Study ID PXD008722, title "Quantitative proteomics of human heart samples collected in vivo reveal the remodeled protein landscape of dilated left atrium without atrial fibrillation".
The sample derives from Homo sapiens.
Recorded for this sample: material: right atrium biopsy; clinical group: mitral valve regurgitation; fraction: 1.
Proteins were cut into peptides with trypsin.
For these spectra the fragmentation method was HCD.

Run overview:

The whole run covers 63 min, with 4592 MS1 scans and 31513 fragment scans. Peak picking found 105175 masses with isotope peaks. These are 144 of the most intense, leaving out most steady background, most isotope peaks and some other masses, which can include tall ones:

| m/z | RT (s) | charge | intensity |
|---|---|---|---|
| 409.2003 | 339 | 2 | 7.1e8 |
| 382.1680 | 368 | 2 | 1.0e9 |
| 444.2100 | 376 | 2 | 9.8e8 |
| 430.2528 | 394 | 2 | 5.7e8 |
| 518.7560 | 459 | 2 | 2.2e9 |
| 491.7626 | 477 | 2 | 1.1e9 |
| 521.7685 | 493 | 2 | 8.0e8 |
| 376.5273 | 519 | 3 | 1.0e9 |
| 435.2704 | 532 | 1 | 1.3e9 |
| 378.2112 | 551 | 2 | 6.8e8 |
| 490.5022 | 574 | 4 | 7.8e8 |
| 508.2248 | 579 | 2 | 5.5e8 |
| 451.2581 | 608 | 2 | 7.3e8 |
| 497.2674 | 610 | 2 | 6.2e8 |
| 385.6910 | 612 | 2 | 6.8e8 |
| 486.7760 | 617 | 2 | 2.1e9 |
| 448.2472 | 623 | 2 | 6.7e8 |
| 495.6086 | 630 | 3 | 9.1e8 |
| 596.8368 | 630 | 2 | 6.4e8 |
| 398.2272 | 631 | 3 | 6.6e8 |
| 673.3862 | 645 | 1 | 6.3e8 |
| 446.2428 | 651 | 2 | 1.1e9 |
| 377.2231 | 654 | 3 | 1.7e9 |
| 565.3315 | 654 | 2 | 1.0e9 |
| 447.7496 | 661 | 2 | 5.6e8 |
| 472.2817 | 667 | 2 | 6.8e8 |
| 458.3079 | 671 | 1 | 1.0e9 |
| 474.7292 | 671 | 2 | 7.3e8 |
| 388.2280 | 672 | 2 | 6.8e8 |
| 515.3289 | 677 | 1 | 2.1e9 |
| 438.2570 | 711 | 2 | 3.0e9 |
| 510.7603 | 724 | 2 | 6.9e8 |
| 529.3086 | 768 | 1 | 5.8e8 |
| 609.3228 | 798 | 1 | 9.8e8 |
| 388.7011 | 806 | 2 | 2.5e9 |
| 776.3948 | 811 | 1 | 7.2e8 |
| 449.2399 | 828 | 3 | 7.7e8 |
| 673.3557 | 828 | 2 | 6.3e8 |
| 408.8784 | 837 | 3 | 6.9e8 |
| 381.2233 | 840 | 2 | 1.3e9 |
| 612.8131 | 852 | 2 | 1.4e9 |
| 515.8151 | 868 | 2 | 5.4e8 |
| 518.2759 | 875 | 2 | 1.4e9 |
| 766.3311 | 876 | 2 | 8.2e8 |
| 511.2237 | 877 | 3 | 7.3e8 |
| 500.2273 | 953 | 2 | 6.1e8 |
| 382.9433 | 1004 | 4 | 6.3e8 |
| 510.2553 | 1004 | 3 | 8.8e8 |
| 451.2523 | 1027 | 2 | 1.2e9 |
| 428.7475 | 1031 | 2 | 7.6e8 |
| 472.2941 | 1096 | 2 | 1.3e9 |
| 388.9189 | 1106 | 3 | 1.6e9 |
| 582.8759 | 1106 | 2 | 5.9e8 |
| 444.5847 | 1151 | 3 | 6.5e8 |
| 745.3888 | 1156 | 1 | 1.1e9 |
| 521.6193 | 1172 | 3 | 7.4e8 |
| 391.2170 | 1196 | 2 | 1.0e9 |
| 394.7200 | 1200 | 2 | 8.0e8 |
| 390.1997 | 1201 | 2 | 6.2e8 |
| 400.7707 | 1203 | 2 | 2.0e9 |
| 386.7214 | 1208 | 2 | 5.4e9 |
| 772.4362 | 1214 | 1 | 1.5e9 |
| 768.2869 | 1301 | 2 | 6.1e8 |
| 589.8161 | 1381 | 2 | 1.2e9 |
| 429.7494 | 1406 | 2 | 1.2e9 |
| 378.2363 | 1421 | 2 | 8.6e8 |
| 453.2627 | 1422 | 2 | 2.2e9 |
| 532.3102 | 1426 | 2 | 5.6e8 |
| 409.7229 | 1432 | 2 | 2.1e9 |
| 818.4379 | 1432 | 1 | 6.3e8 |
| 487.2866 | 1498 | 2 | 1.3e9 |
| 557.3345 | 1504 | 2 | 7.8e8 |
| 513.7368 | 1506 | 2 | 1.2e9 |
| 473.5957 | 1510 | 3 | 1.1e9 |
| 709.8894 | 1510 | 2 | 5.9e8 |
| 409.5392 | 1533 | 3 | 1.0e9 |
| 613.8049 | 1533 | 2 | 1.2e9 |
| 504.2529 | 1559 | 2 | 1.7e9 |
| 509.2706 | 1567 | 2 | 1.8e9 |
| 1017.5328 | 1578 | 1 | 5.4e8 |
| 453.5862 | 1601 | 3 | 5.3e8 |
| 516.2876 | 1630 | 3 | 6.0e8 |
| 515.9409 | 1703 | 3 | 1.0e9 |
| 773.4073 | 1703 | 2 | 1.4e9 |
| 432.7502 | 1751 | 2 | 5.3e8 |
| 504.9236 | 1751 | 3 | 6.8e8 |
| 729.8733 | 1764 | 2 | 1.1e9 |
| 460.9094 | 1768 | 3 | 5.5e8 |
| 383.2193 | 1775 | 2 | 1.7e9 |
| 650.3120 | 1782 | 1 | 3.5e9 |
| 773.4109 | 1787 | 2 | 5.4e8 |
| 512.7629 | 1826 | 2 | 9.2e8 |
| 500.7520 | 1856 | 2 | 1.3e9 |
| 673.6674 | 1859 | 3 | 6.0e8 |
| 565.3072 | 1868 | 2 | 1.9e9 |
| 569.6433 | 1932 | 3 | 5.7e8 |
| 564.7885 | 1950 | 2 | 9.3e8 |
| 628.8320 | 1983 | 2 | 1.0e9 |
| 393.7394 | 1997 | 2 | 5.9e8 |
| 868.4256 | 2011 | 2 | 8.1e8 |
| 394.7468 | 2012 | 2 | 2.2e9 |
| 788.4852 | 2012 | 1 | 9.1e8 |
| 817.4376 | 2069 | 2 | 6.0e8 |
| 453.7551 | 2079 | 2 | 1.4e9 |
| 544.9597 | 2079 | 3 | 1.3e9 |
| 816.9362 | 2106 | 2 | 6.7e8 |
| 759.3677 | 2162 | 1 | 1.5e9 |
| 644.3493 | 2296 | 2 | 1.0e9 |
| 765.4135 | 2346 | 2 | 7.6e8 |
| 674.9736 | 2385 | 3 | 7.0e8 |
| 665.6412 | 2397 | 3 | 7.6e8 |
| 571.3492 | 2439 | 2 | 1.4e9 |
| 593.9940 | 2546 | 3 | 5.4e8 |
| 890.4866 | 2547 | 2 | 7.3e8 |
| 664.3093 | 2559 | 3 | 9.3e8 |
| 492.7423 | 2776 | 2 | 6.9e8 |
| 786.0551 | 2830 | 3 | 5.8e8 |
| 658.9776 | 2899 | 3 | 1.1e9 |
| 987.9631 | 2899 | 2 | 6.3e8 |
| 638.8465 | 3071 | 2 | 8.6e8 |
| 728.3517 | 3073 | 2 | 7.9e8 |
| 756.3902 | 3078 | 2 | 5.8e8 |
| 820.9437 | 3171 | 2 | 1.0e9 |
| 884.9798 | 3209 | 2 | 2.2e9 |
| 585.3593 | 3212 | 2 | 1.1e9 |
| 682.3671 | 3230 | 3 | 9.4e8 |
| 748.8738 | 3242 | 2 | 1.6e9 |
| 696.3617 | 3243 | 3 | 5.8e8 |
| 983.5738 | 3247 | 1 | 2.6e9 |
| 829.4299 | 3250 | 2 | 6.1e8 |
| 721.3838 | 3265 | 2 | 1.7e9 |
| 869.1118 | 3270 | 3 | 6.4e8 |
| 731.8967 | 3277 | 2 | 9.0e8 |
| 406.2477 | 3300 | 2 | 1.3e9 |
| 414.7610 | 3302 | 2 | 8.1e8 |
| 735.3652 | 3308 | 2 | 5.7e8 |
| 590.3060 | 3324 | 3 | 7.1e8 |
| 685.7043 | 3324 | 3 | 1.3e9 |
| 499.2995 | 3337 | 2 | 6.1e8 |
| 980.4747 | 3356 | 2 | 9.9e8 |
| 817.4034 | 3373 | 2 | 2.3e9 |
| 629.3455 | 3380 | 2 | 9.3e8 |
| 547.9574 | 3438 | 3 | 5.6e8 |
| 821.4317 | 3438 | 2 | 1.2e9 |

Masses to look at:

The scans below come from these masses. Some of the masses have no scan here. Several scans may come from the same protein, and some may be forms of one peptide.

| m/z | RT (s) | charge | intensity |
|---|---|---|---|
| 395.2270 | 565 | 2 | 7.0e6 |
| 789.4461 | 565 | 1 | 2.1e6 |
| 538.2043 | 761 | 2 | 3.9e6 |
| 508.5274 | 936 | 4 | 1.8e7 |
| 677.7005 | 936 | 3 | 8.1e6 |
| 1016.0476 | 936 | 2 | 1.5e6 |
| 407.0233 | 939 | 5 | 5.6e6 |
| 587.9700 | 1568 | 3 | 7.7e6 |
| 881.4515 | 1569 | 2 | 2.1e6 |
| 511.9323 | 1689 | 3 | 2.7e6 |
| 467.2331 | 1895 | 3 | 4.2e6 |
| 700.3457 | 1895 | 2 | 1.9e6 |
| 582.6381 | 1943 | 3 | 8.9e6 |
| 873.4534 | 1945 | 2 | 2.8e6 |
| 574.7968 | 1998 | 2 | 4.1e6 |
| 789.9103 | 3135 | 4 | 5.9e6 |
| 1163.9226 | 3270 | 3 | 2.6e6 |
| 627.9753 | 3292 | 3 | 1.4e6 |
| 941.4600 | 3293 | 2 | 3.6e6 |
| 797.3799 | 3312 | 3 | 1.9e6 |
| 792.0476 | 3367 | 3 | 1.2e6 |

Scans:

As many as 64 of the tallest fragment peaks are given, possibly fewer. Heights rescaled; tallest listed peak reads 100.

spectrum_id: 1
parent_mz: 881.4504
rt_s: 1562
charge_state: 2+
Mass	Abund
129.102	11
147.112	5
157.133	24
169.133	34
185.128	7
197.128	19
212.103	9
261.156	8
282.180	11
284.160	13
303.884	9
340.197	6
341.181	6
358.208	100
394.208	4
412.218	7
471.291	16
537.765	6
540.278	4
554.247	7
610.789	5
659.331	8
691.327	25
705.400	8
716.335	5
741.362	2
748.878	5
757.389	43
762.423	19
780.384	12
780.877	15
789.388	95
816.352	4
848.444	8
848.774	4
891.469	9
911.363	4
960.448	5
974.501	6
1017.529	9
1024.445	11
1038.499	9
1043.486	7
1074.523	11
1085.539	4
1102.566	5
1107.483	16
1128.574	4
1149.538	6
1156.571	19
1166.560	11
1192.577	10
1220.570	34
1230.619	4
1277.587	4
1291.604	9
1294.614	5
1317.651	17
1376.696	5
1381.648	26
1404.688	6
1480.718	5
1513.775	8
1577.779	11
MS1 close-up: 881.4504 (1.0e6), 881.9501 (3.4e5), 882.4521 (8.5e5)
Potential peptides:
1. AIPVSQQM[+15.9949]EGPHLPNK - 99%
Protein: Calpastatin (CAST, P20810)
What each peak is:
mz,ion
147.112,y(1)
261.156,y(2)
358.208,y(3)
471.291,y(4)
705.400,y(6)
762.423,y(7)
891.469,y(8)
1038.499,y(9)
1166.560,y(10)
1294.614,y(11)
1381.648,y(12)
691.327,y(12)++
1480.718,y(13)
1577.779,y(14)
789.388,y(14)++
185.128,b(2)
282.180,b(3)
1291.604,b(12)
1404.688,b(13)
129.102,y(1)-H2O
340.197,y(3)-H2O
341.181,y(3)-NH3
974.501,y(9)-CH4SO
1102.566,y(10)-CH4SO
1149.538,y(10)-NH3
1230.619,y(11)-CH4SO
1277.587,y(11)-NH3
1317.651,y(12)-CH4SO
659.331,y(12)-CH4SO++
1513.775,y(14)-CH4SO
757.389,y(14)-CH4SO++
780.384,y(14)-H2O++
780.877,y(14)-NH3++
157.133,a(2)
1376.696,a(13)
169.133,internal PV-CO
197.128,internal PV
212.103,internal PN
284.160,internal PVS
412.218,internal PVSQ
540.278,internal PVSQQ

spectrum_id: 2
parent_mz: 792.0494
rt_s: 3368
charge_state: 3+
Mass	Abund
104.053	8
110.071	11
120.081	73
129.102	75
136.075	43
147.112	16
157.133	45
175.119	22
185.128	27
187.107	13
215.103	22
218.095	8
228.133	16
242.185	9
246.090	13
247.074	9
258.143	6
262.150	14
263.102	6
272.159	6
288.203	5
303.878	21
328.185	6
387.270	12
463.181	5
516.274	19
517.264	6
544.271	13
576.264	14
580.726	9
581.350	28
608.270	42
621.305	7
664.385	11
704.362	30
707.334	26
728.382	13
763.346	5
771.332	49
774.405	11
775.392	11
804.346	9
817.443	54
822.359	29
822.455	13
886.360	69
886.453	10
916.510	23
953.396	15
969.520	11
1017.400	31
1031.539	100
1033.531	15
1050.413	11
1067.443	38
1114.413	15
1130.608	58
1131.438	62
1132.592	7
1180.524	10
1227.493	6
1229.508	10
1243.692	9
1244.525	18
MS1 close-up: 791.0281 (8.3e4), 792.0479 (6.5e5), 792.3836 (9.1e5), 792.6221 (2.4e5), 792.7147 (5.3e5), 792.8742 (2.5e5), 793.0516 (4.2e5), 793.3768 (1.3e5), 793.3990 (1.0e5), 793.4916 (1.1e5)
Potential peptides:
1. LKAEDFIVDVINMDYGM[+15.9949]QEK - 99%
Protein: Deoxynucleoside triphosphate triphosphohydrolase SAMHD1 (SAMHD1, Q9Y3Z3)
What each peak is:
mz,ion
147.112,y(1)
608.270,y(5)
771.332,y(6)
886.360,y(7)
1017.400,y(8)
1131.438,y(9)
1244.525,y(10)
242.185,b(2)
704.362,b(6)
817.443,b(7)
916.510,b(8)
1031.539,b(9)
516.274,b(9)++
1130.608,b(10)
1243.692,b(11)
129.102,y(1)-H2O
258.143,y(2)-H2O
544.271,y(5)-CH4SO
707.334,y(6)-CH4SO
822.359,y(7)-CH4SO
953.396,y(8)-CH4SO
1067.443,y(9)-CH4SO
1114.413,y(9)-NH3
1180.524,y(10)-CH4SO
1227.493,y(10)-NH3
187.107,internal VD-CO
215.103,internal VD
218.095,internal NM-CO
228.133,internal IN
246.090,internal NM
247.074,internal MD
263.102,internal DF
328.185,internal IVD
463.181,internal AEDF
104.053,M immonium
120.081,F immonium
136.075,Y immonium

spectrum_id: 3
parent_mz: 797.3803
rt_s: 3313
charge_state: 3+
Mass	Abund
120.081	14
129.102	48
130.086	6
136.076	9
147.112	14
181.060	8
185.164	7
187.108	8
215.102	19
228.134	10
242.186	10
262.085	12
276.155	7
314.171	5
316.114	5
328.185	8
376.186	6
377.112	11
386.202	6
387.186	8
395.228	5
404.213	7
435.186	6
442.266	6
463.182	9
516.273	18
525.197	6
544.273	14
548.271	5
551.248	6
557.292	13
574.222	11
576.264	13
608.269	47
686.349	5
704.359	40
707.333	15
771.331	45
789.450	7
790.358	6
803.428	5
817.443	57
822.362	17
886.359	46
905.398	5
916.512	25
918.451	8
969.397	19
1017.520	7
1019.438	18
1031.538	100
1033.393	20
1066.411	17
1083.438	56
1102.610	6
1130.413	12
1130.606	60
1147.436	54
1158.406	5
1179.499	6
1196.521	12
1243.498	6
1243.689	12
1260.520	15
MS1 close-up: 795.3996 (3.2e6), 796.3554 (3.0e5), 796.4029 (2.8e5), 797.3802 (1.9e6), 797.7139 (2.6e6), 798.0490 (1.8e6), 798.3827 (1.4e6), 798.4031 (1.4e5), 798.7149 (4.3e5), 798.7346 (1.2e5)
Against scan 2, the neutral mass is about 15.99 Da heavier. The peaks in common include scan 2's b(9), b(9)++, b(10), b(11), y(1), y(5), y(6) and y(7). Moved by the same mass: scan 2's y(8) to 1033.393, y(9) to 1147.436, y(10) to 1260.520.
Potential peptides:
1. LKAEDFIVDVINM[+15.9949]DYGM[+15.9949]QEK - 99%
Protein: Deoxynucleoside triphosphate triphosphohydrolase SAMHD1 (SAMHD1, Q9Y3Z3)
What each peak is:
mz,ion
147.112,y(1)
276.155,y(2)
404.213,y(3)
551.248,y(4)
608.269,y(5)
771.331,y(6)
886.359,y(7)
1033.393,y(8)
1147.436,y(9)
574.222,y(9)++
1260.520,y(10)
242.186,b(2)
442.266,b(4)
557.292,b(5)
704.359,b(6)
817.443,b(7)
916.512,b(8)
1031.538,b(9)
516.273,b(9)++
1130.606,b(10)
1243.689,b(11)
129.102,y(1)-H2O
130.086,y(1)-NH3
386.202,y(3)-H2O
387.186,y(3)-NH3
544.273,y(5)-CH4SO
707.333,y(6)-CH4SO
822.362,y(7)-CH4SO
969.397,y(8)-CH4SO
1083.438,y(9)-CH4SO
1130.413,y(9)-NH3
1196.521,y(10)-CH4SO
1243.498,y(10)-NH3
686.349,b(6)-H2O
789.450,a(7)
1102.610,a(10)
187.108,internal VD-CO
215.102,internal VD
228.134,internal IN
262.085,internal NM[+15.9949]
314.171,internal VDV
316.114,internal AED
328.185,internal IVD
376.186,internal DFI
377.112,internal NM[+15.9949]D
463.182,internal AEDF
120.081,F immonium
136.076,Y immonium

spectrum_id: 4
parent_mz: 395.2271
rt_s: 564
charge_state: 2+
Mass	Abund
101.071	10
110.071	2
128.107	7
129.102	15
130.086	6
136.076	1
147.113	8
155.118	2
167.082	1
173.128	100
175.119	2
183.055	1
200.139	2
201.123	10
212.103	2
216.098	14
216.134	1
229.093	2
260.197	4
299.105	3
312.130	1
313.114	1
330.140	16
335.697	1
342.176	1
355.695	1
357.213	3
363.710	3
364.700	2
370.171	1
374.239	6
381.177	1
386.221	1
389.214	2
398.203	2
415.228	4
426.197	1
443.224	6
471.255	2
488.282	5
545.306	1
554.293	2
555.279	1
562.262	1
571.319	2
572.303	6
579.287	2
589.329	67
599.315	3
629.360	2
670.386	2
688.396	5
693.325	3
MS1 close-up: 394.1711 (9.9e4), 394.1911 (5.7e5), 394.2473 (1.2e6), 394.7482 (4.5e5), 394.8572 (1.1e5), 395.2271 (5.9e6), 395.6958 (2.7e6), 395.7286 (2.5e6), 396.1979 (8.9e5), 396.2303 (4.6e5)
Potential peptides:
1. TVTNNLK - 99%
Protein: Tropomyosin alpha-1 chain (TPM1, P09493)
What each peak is:
mz,ion
147.113,y(1)
260.197,y(2)
374.239,y(3)
488.282,y(4)
589.329,y(5)
688.396,y(6)
201.123,b(2)
129.102,y(1)-H2O
130.086,y(1)-NH3
357.213,y(3)-NH3
471.255,y(4)-NH3
571.319,y(5)-H2O
572.303,y(5)-NH3
670.386,y(6)-H2O
335.697,y(6)-H2O++
398.203,b(4)-H2O
173.128,a(2)
386.221,precursor-H2O++
216.098,internal TN
229.093,internal NN
312.130,internal TNN-H2O
330.140,internal TNN
342.176,internal NNL
443.224,internal TNNL

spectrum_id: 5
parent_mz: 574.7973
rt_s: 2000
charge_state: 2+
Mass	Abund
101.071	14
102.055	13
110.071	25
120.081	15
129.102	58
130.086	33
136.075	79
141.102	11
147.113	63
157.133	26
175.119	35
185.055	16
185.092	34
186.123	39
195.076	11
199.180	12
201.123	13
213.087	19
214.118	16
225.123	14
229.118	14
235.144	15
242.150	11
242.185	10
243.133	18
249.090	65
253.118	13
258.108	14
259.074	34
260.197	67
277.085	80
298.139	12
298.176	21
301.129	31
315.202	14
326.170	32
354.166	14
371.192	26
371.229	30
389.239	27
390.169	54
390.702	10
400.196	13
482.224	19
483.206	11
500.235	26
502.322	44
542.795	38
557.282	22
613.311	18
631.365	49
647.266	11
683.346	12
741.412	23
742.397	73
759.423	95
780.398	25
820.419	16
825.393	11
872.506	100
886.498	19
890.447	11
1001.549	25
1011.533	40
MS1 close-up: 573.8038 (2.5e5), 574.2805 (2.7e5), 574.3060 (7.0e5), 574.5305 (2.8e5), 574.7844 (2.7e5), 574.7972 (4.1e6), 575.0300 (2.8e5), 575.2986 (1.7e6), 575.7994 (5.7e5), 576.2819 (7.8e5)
Potential peptides:
1. M[+15.9949]ELQEIQ[+0.9840]LK - 50%
2. M[+15.9949]EIQEIQ[+0.9840]LK - 50%
The I/L forms fit the peaks equally well.
Protein: Tropomyosin alpha-1 chain (TPM1, P09493) (or a close relative)
What each peak is (top candidate):
mz,ion
147.113,y(1)
260.197,y(2)
389.239,y(3)
502.322,y(4)
631.365,y(5)
759.423,y(6)
872.506,y(7)
1001.549,y(8)
277.085,b(2)
390.169,b(3)
647.266,b(5)
129.102,y(1)-H2O
130.086,y(1)-NH3
242.185,y(2)-H2O
371.229,y(3)-H2O
741.412,y(6)-H2O
742.397,y(6)-NH3
213.087,b(2)-CH4SO
259.074,b(2)-H2O
326.170,b(3)-CH4SO
825.393,b(7)-CH4SO
249.090,a(2)
542.795,precursor-CH4SO++
225.123,internal EL-H2O
242.150,internal LQ
243.133,internal EL
258.108,internal QE
371.192,internal ELQ
500.235,internal ELQE
101.071,Q immonium
102.055,E immonium

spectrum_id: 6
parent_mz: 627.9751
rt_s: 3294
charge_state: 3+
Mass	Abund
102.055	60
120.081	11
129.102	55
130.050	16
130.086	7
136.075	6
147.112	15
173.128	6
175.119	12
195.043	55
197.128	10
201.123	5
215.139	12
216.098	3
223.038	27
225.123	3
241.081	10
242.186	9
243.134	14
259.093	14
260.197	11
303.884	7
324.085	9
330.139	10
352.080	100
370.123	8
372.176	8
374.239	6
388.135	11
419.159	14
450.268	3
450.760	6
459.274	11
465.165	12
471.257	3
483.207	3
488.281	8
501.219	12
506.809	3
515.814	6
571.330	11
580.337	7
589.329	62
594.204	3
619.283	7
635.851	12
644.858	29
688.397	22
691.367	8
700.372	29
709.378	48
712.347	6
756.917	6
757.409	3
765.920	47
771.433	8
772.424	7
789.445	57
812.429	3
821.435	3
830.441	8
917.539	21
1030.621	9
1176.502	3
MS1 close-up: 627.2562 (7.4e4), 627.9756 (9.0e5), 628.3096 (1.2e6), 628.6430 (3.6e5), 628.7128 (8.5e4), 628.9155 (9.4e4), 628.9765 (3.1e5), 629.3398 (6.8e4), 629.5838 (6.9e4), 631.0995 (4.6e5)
Against scan 4, this peptide measures about 1092.46 Da heavier. Shared peaks include that scan's y(1), y(2), y(3), y(4), y(5) and y(6).
Potential peptides:
1. C[+47.9847]AELEEELKTVTNNLK - 85%
2. other - 15%
Protein: Tropomyosin alpha-1 chain (TPM1, P09493)
What each peak is:
mz,ion
147.112,y(1)
260.197,y(2)
374.239,y(3)
488.281,y(4)
589.329,y(5)
688.397,y(6)
789.445,y(7)
917.539,y(8)
459.274,y(8)++
1030.621,y(9)
515.814,y(9)++
580.337,y(10)++
644.858,y(11)++
709.378,y(12)++
765.920,y(13)++
830.441,y(14)++
223.038,b(2)
352.080,b(3)
465.165,b(4)
594.204,b(5)
129.102,y(1)-H2O
130.086,y(1)-NH3
242.186,y(2)-H2O
471.257,y(4)-NH3
771.433,y(7)-H2O
772.424,y(7)-NH3
450.268,y(8)-H2O++
450.760,y(8)-NH3++
506.809,y(9)-H2O++
635.851,y(11)-H2O++
700.372,y(12)-H2O++
756.917,y(13)-H2O++
757.409,y(13)-NH3++
821.435,y(14)-H2O++
1176.502,b(10)-H2O
195.043,a(2)
324.085,a(3)
173.128,internal TV-CO
201.123,internal TV
215.139,internal EL-CO
216.098,internal TN
225.123,internal EL-H2O
241.081,internal EE-H2O
243.134,internal EL
259.093,internal EE
330.139,internal TNN
370.123,internal EEE-H2O
372.176,internal ELE
388.135,internal EEE
501.219,internal ELEE
102.055,E immonium

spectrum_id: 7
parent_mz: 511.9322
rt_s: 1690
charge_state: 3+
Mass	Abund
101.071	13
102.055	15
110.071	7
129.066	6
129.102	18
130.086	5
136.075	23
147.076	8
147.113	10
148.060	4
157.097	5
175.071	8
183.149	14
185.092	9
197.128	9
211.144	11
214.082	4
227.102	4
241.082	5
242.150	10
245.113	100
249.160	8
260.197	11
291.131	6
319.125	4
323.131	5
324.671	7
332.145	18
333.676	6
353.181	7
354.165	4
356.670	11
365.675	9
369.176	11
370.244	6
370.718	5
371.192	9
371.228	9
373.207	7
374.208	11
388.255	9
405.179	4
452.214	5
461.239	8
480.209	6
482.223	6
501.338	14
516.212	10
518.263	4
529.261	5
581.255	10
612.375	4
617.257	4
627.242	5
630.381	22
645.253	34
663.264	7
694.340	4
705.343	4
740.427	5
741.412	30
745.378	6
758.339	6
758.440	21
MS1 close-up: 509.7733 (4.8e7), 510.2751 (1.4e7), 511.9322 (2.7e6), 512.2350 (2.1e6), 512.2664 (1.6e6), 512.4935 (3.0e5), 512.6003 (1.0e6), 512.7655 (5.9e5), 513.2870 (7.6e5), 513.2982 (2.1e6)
Potential peptides:
1. EEKM[+15.9949]ELQEIQLK - 50%
2. EEKM[+15.9949]EIQEIQLK - 50%
The I/L forms fit the peaks equally well.
Protein: Tropomyosin alpha-1 chain (TPM1, P09493) (or a close relative)
What each peak is (top candidate):
mz,ion
147.113,y(1)
260.197,y(2)
388.255,y(3)
501.338,y(4)
630.381,y(5)
758.440,y(6)
663.264,b(5)
694.340,b(11)++
129.102,y(1)-H2O
130.086,y(1)-NH3
370.244,y(3)-H2O
371.228,y(3)-NH3
612.375,y(5)-H2O
740.427,y(6)-H2O
741.412,y(6)-NH3
370.718,y(6)-H2O++
241.082,b(2)-H2O
369.176,b(3)-H2O
185.092,b(3)-H2O++
516.212,b(4)-H2O
645.253,b(5)-H2O
323.131,b(5)-H2O++
758.339,b(6)-H2O
102.055,a(1)
353.181,internal ELQ-H2O
371.192,internal ELQ
405.179,internal EKM[+15.9949]
518.263,internal KM[+15.9949]EL
101.071,Q immonium

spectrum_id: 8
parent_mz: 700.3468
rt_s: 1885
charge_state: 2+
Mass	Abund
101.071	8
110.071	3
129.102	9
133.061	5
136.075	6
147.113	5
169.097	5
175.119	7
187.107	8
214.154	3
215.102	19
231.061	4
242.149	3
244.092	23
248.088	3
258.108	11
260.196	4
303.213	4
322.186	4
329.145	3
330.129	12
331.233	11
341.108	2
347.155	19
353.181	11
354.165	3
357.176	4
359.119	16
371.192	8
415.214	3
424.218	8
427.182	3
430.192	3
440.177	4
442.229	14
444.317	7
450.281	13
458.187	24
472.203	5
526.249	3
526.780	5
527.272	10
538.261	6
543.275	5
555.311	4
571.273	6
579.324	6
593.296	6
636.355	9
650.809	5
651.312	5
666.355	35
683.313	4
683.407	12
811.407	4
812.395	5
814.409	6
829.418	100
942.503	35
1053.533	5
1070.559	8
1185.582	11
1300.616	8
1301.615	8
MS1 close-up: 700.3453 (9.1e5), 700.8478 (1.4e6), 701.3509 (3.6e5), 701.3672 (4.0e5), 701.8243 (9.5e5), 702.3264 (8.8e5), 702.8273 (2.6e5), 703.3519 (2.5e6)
Potential peptides:
1. VDDQIYSEFRK - 99%
Protein: Protein PBDC1 (PBDC1, Q9BVG4)
What each peak is:
mz,ion
147.113,y(1)
303.213,y(2)
450.281,y(3)
579.324,y(4)
666.355,y(5)
829.418,y(6)
415.214,y(6)++
942.503,y(7)
1070.559,y(8)
1185.582,y(9)
593.296,y(9)++
1300.616,y(10)
650.809,y(10)++
215.102,b(2)
330.129,b(3)
458.187,b(4)
571.273,b(5)
129.102,y(1)-H2O
811.407,y(6)-H2O
812.395,y(6)-NH3
1053.533,y(8)-NH3
526.780,y(8)-H2O++
527.272,y(8)-NH3++
440.177,b(4)-H2O
187.107,a(2)
430.192,a(4)
543.275,a(5)
214.154,internal QI-CO
231.061,internal DD
242.149,internal QI
244.092,internal DQ
357.176,internal DQI
359.119,internal DDQ
472.203,internal DDQI
101.071,Q immonium
136.075,Y immonium
651.312,y(10)++ isotope
1301.615,y(10) isotope

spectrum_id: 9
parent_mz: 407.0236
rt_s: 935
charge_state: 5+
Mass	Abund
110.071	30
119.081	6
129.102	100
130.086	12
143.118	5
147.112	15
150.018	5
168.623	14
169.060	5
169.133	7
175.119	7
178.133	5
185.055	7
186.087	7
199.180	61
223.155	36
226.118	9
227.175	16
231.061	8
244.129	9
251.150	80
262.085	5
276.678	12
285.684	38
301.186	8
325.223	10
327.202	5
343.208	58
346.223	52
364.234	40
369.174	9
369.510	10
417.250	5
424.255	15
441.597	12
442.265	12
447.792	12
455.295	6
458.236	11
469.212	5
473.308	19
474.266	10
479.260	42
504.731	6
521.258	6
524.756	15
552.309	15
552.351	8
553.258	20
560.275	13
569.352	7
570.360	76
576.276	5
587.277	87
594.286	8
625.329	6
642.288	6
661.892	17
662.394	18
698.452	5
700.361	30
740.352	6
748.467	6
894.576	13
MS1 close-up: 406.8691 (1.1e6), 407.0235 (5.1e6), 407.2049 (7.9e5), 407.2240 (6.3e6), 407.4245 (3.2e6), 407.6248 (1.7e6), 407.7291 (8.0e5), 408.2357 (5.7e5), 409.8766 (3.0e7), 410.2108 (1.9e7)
Potential peptides:
1. HLLDDN[+0.9840]GQDKPVKPPTKK - 95%
Protein: Calpastatin (CAST, P20810)
What each peak is:
mz,ion
147.112,y(1)
473.308,y(4)
570.360,y(5)
285.684,y(5)++
698.452,y(6)
894.576,y(8)
447.792,y(8)++
569.352,y(10)++
661.892,y(12)++
441.597,y(12)+++
251.150,b(2)
364.234,b(3)
479.260,b(4)
594.286,b(5)
129.102,y(1)-H2O
130.086,y(1)-NH3
455.295,y(4)-H2O
552.351,y(5)-H2O
276.678,y(5)-H2O++
346.223,b(3)-H2O
576.276,b(5)-H2O
223.155,a(2)
186.087,internal GQ
199.180,internal LL-CO
227.175,internal LL
231.061,internal DD
244.129,internal DK
325.223,internal KPV
327.202,internal PTK
424.255,internal KPPT
110.071,H immonium
662.394,y(12)++ isotope

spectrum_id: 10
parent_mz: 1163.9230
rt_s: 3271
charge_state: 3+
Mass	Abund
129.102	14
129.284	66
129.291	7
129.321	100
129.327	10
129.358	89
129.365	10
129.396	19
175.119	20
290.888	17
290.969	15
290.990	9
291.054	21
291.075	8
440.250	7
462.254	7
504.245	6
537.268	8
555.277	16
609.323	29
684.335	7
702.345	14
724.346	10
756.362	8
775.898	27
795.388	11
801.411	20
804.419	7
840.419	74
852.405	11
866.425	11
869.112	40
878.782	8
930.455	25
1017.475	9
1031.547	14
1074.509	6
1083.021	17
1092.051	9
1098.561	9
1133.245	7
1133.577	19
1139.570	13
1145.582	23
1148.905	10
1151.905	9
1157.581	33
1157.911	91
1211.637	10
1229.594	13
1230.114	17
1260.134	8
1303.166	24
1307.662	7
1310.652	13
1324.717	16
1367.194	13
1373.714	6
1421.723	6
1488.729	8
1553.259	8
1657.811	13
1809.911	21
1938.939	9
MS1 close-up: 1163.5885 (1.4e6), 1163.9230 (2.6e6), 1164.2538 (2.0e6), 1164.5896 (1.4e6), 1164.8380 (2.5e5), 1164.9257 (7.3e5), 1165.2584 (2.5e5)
Potential peptides:
1. NIRENEITGALLPC[+57.0215]LDESRFENLGVSSLGER as its M+1 isotope - 90%
Protein: Deoxynucleoside triphosphate triphosphohydrolase SAMHD1 (SAMHD1, Q9Y3Z3)
What each peak is:
mz,ion
175.119,y(1)
804.419,y(8)
1031.547,y(10)
1307.662,y(12)
775.898,y(14)++
840.419,y(15)++
1083.021,y(19)++
1260.134,y(23)++
1310.652,y(24)++
1367.194,y(25)++
1488.729,y(27)++
1553.259,y(28)++
756.362,b(6)
1098.561,b(10)
1211.637,b(11)
1324.717,b(12)
1809.911,b(16)
1938.939,b(17)
1229.594,b(21)++
1657.811,b(30)++
1074.509,y(19)-NH3++
1157.581,precursor-H2O+++
1157.911,precursor-NH3+++
504.245,internal FENL

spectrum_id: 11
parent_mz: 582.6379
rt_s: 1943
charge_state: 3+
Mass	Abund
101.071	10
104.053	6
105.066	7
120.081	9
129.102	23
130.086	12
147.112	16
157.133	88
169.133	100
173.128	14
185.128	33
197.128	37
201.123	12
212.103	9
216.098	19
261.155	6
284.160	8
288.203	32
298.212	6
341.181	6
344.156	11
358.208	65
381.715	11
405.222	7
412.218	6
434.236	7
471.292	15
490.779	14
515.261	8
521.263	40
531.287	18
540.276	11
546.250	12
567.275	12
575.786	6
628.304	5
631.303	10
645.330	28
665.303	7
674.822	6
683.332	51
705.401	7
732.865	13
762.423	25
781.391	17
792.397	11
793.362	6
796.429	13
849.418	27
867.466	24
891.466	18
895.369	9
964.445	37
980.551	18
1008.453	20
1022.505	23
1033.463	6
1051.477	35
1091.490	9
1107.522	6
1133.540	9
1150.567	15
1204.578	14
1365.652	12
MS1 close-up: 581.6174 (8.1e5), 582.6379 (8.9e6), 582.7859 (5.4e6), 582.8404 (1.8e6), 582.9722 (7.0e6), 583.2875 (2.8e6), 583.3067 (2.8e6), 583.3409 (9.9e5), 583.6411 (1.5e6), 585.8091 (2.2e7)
Compared with scan 1, the neutral mass is about 15.99 Da lighter. The peaks in common include that scan's b(2), y(1), y(2), y(3), y(4), y(6), y(7) and y(8). Shifted by that mass, divided by the ion's charge: scan 1's y(9) to 1022.505, y(10) to 1150.567, y(12) to 1365.652, y(12)++ to 683.332, y(14)++ to 781.391.
Potential peptides:
1. AIPVSQQMEGPHLPNK - 99%
Protein: Calpastatin (CAST, P20810)
What each peak is:
mz,ion
147.112,y(1)
261.155,y(2)
358.208,y(3)
471.292,y(4)
705.401,y(6)
762.423,y(7)
381.715,y(7)++
891.466,y(8)
1022.505,y(9)
1150.567,y(10)
575.786,y(10)++
1365.652,y(12)
683.332,y(12)++
732.865,y(13)++
781.391,y(14)++
521.263,y(14)+++
185.128,b(2)
129.102,y(1)-H2O
130.086,y(1)-NH3
341.181,y(3)-NH3
1133.540,y(10)-NH3
567.275,y(10)-NH3++
631.303,y(11)-NH3++
674.822,y(12)-NH3++
157.133,a(2)
169.133,internal PV-CO
197.128,internal PV
212.103,internal PN
216.098,internal SQ
284.160,internal PVS
344.156,internal SQQ
405.222,internal GPHL
412.218,internal PVSQ
540.276,internal PVSQQ
101.071,Q immonium
104.053,M immonium
Apparently also in the isolation window: LSDGFNGADLR (2+), giving b(2) 201.123, y(2) 288.203, y(5) 531.287, y(6) 645.330, y(7) 792.397, y(8) 849.418, y(9) 964.445, y(10) 1051.477

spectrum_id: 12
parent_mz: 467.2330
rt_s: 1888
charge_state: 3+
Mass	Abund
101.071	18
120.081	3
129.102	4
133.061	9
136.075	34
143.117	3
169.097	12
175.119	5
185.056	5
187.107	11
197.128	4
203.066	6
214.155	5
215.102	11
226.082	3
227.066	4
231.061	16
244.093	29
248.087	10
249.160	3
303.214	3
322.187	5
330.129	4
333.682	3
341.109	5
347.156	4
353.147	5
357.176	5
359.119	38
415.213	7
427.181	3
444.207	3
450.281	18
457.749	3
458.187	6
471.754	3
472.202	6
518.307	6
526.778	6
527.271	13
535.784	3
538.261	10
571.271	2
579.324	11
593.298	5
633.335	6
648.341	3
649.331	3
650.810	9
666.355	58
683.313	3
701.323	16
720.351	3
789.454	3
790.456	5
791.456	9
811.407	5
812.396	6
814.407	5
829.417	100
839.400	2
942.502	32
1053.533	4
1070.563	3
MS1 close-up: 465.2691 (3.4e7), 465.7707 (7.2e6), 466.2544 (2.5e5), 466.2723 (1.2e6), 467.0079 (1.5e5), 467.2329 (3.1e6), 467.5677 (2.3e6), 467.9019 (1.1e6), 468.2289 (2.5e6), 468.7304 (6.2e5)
Same neutral mass as scan 8, at another charge and at about the same time. Shared peaks include that scan's y(4), y(5), y(6), y(6)++, y(7), y(8), y(9)++ and y(10)++.
Potential peptides:
1. VDDQIYSEFRK - 99%
Protein: Protein PBDC1 (PBDC1, Q9BVG4)
What each peak is:
mz,ion
303.214,y(2)
450.281,y(3)
579.324,y(4)
666.355,y(5)
333.682,y(5)++
829.417,y(6)
415.213,y(6)++
942.502,y(7)
471.754,y(7)++
1070.563,y(8)
535.784,y(8)++
593.298,y(9)++
650.810,y(10)++
215.102,b(2)
330.129,b(3)
458.187,b(4)
571.271,b(5)
129.102,y(1)-H2O
648.341,y(5)-H2O
649.331,y(5)-NH3
811.407,y(6)-H2O
812.396,y(6)-NH3
1053.533,y(8)-NH3
526.778,y(8)-H2O++
527.271,y(8)-NH3++
187.107,a(2)
203.066,internal DD-CO
231.061,internal DD
244.093,internal DQ
357.176,internal DQI
359.119,internal DDQ
472.202,internal DDQI
101.071,Q immonium
120.081,F immonium
136.075,Y immonium

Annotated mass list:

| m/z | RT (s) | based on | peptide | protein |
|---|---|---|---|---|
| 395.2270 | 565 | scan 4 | TVTNNLK | TPM1 |
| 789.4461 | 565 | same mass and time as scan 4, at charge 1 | TVTNNLK | TPM1 |
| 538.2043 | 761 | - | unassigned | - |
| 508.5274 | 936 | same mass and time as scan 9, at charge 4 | HLLDDN[+0.9840]GQDKPVKPPTKK | CAST |
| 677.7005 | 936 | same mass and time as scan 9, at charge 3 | HLLDDN[+0.9840]GQDKPVKPPTKK | CAST |
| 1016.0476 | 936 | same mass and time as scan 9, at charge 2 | HLLDDN[+0.9840]GQDKPVKPPTKK | CAST |
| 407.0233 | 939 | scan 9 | HLLDDN[+0.9840]GQDKPVKPPTKK | CAST |
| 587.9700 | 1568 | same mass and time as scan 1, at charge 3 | AIPVSQQM[+15.9949]EGPHLPNK | CAST |
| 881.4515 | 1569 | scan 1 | AIPVSQQM[+15.9949]EGPHLPNK | CAST |
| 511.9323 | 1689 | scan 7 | EEKM[+15.9949]ELQEIQLK (I or L uncertain) | TPM1 (or a close relative) |
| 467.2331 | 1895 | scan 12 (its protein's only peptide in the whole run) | VDDQIYSEFRK | PBDC1 (rests on one peptide) |
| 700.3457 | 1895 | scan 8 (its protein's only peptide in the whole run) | VDDQIYSEFRK | PBDC1 (rests on one peptide) |
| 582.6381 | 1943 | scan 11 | AIPVSQQMEGPHLPNK | CAST |
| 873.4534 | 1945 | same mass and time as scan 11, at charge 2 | AIPVSQQMEGPHLPNK | CAST |
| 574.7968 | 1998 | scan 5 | M[+15.9949]ELQEIQ[+0.9840]LK (I or L uncertain) | TPM1 (or a close relative) |
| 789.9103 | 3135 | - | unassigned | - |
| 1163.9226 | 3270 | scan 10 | NIRENEITGALLPC[+57.0215]LDESRFENLGVSSLGER as its M+1 isotope | SAMHD1 |
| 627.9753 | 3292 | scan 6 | C[+47.9847]AELEEELKTVTNNLK | TPM1 |
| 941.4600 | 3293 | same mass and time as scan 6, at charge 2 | C[+47.9847]AELEEELKTVTNNLK | TPM1 |
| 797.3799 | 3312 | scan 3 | LKAEDFIVDVINM[+15.9949]DYGM[+15.9949]QEK | SAMHD1 |
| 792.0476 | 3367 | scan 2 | LKAEDFIVDVINMDYGM[+15.9949]QEK | SAMHD1 |

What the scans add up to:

- Scans 1, 9 and 11: 2 peptides of Calpastatin (CAST, P20810). These scans cover residues 8-23 and 620-637 of its 708 residues.
- Scans 2, 3 and 10: 2 peptides of Deoxynucleoside triphosphate triphosphohydrolase SAMHD1 (SAMHD1, Q9Y3Z3). These scans cover residues 67-97 and 493-512 of its 626 residues.
- Scans 4, 5, 6 and 7: 4 peptides of Tropomyosin alpha-1 chain (TPM1, P09493). These scans cover residues 138-149 and 190-205 of its 284 residues. 2 of the peptides could also come from a close relative.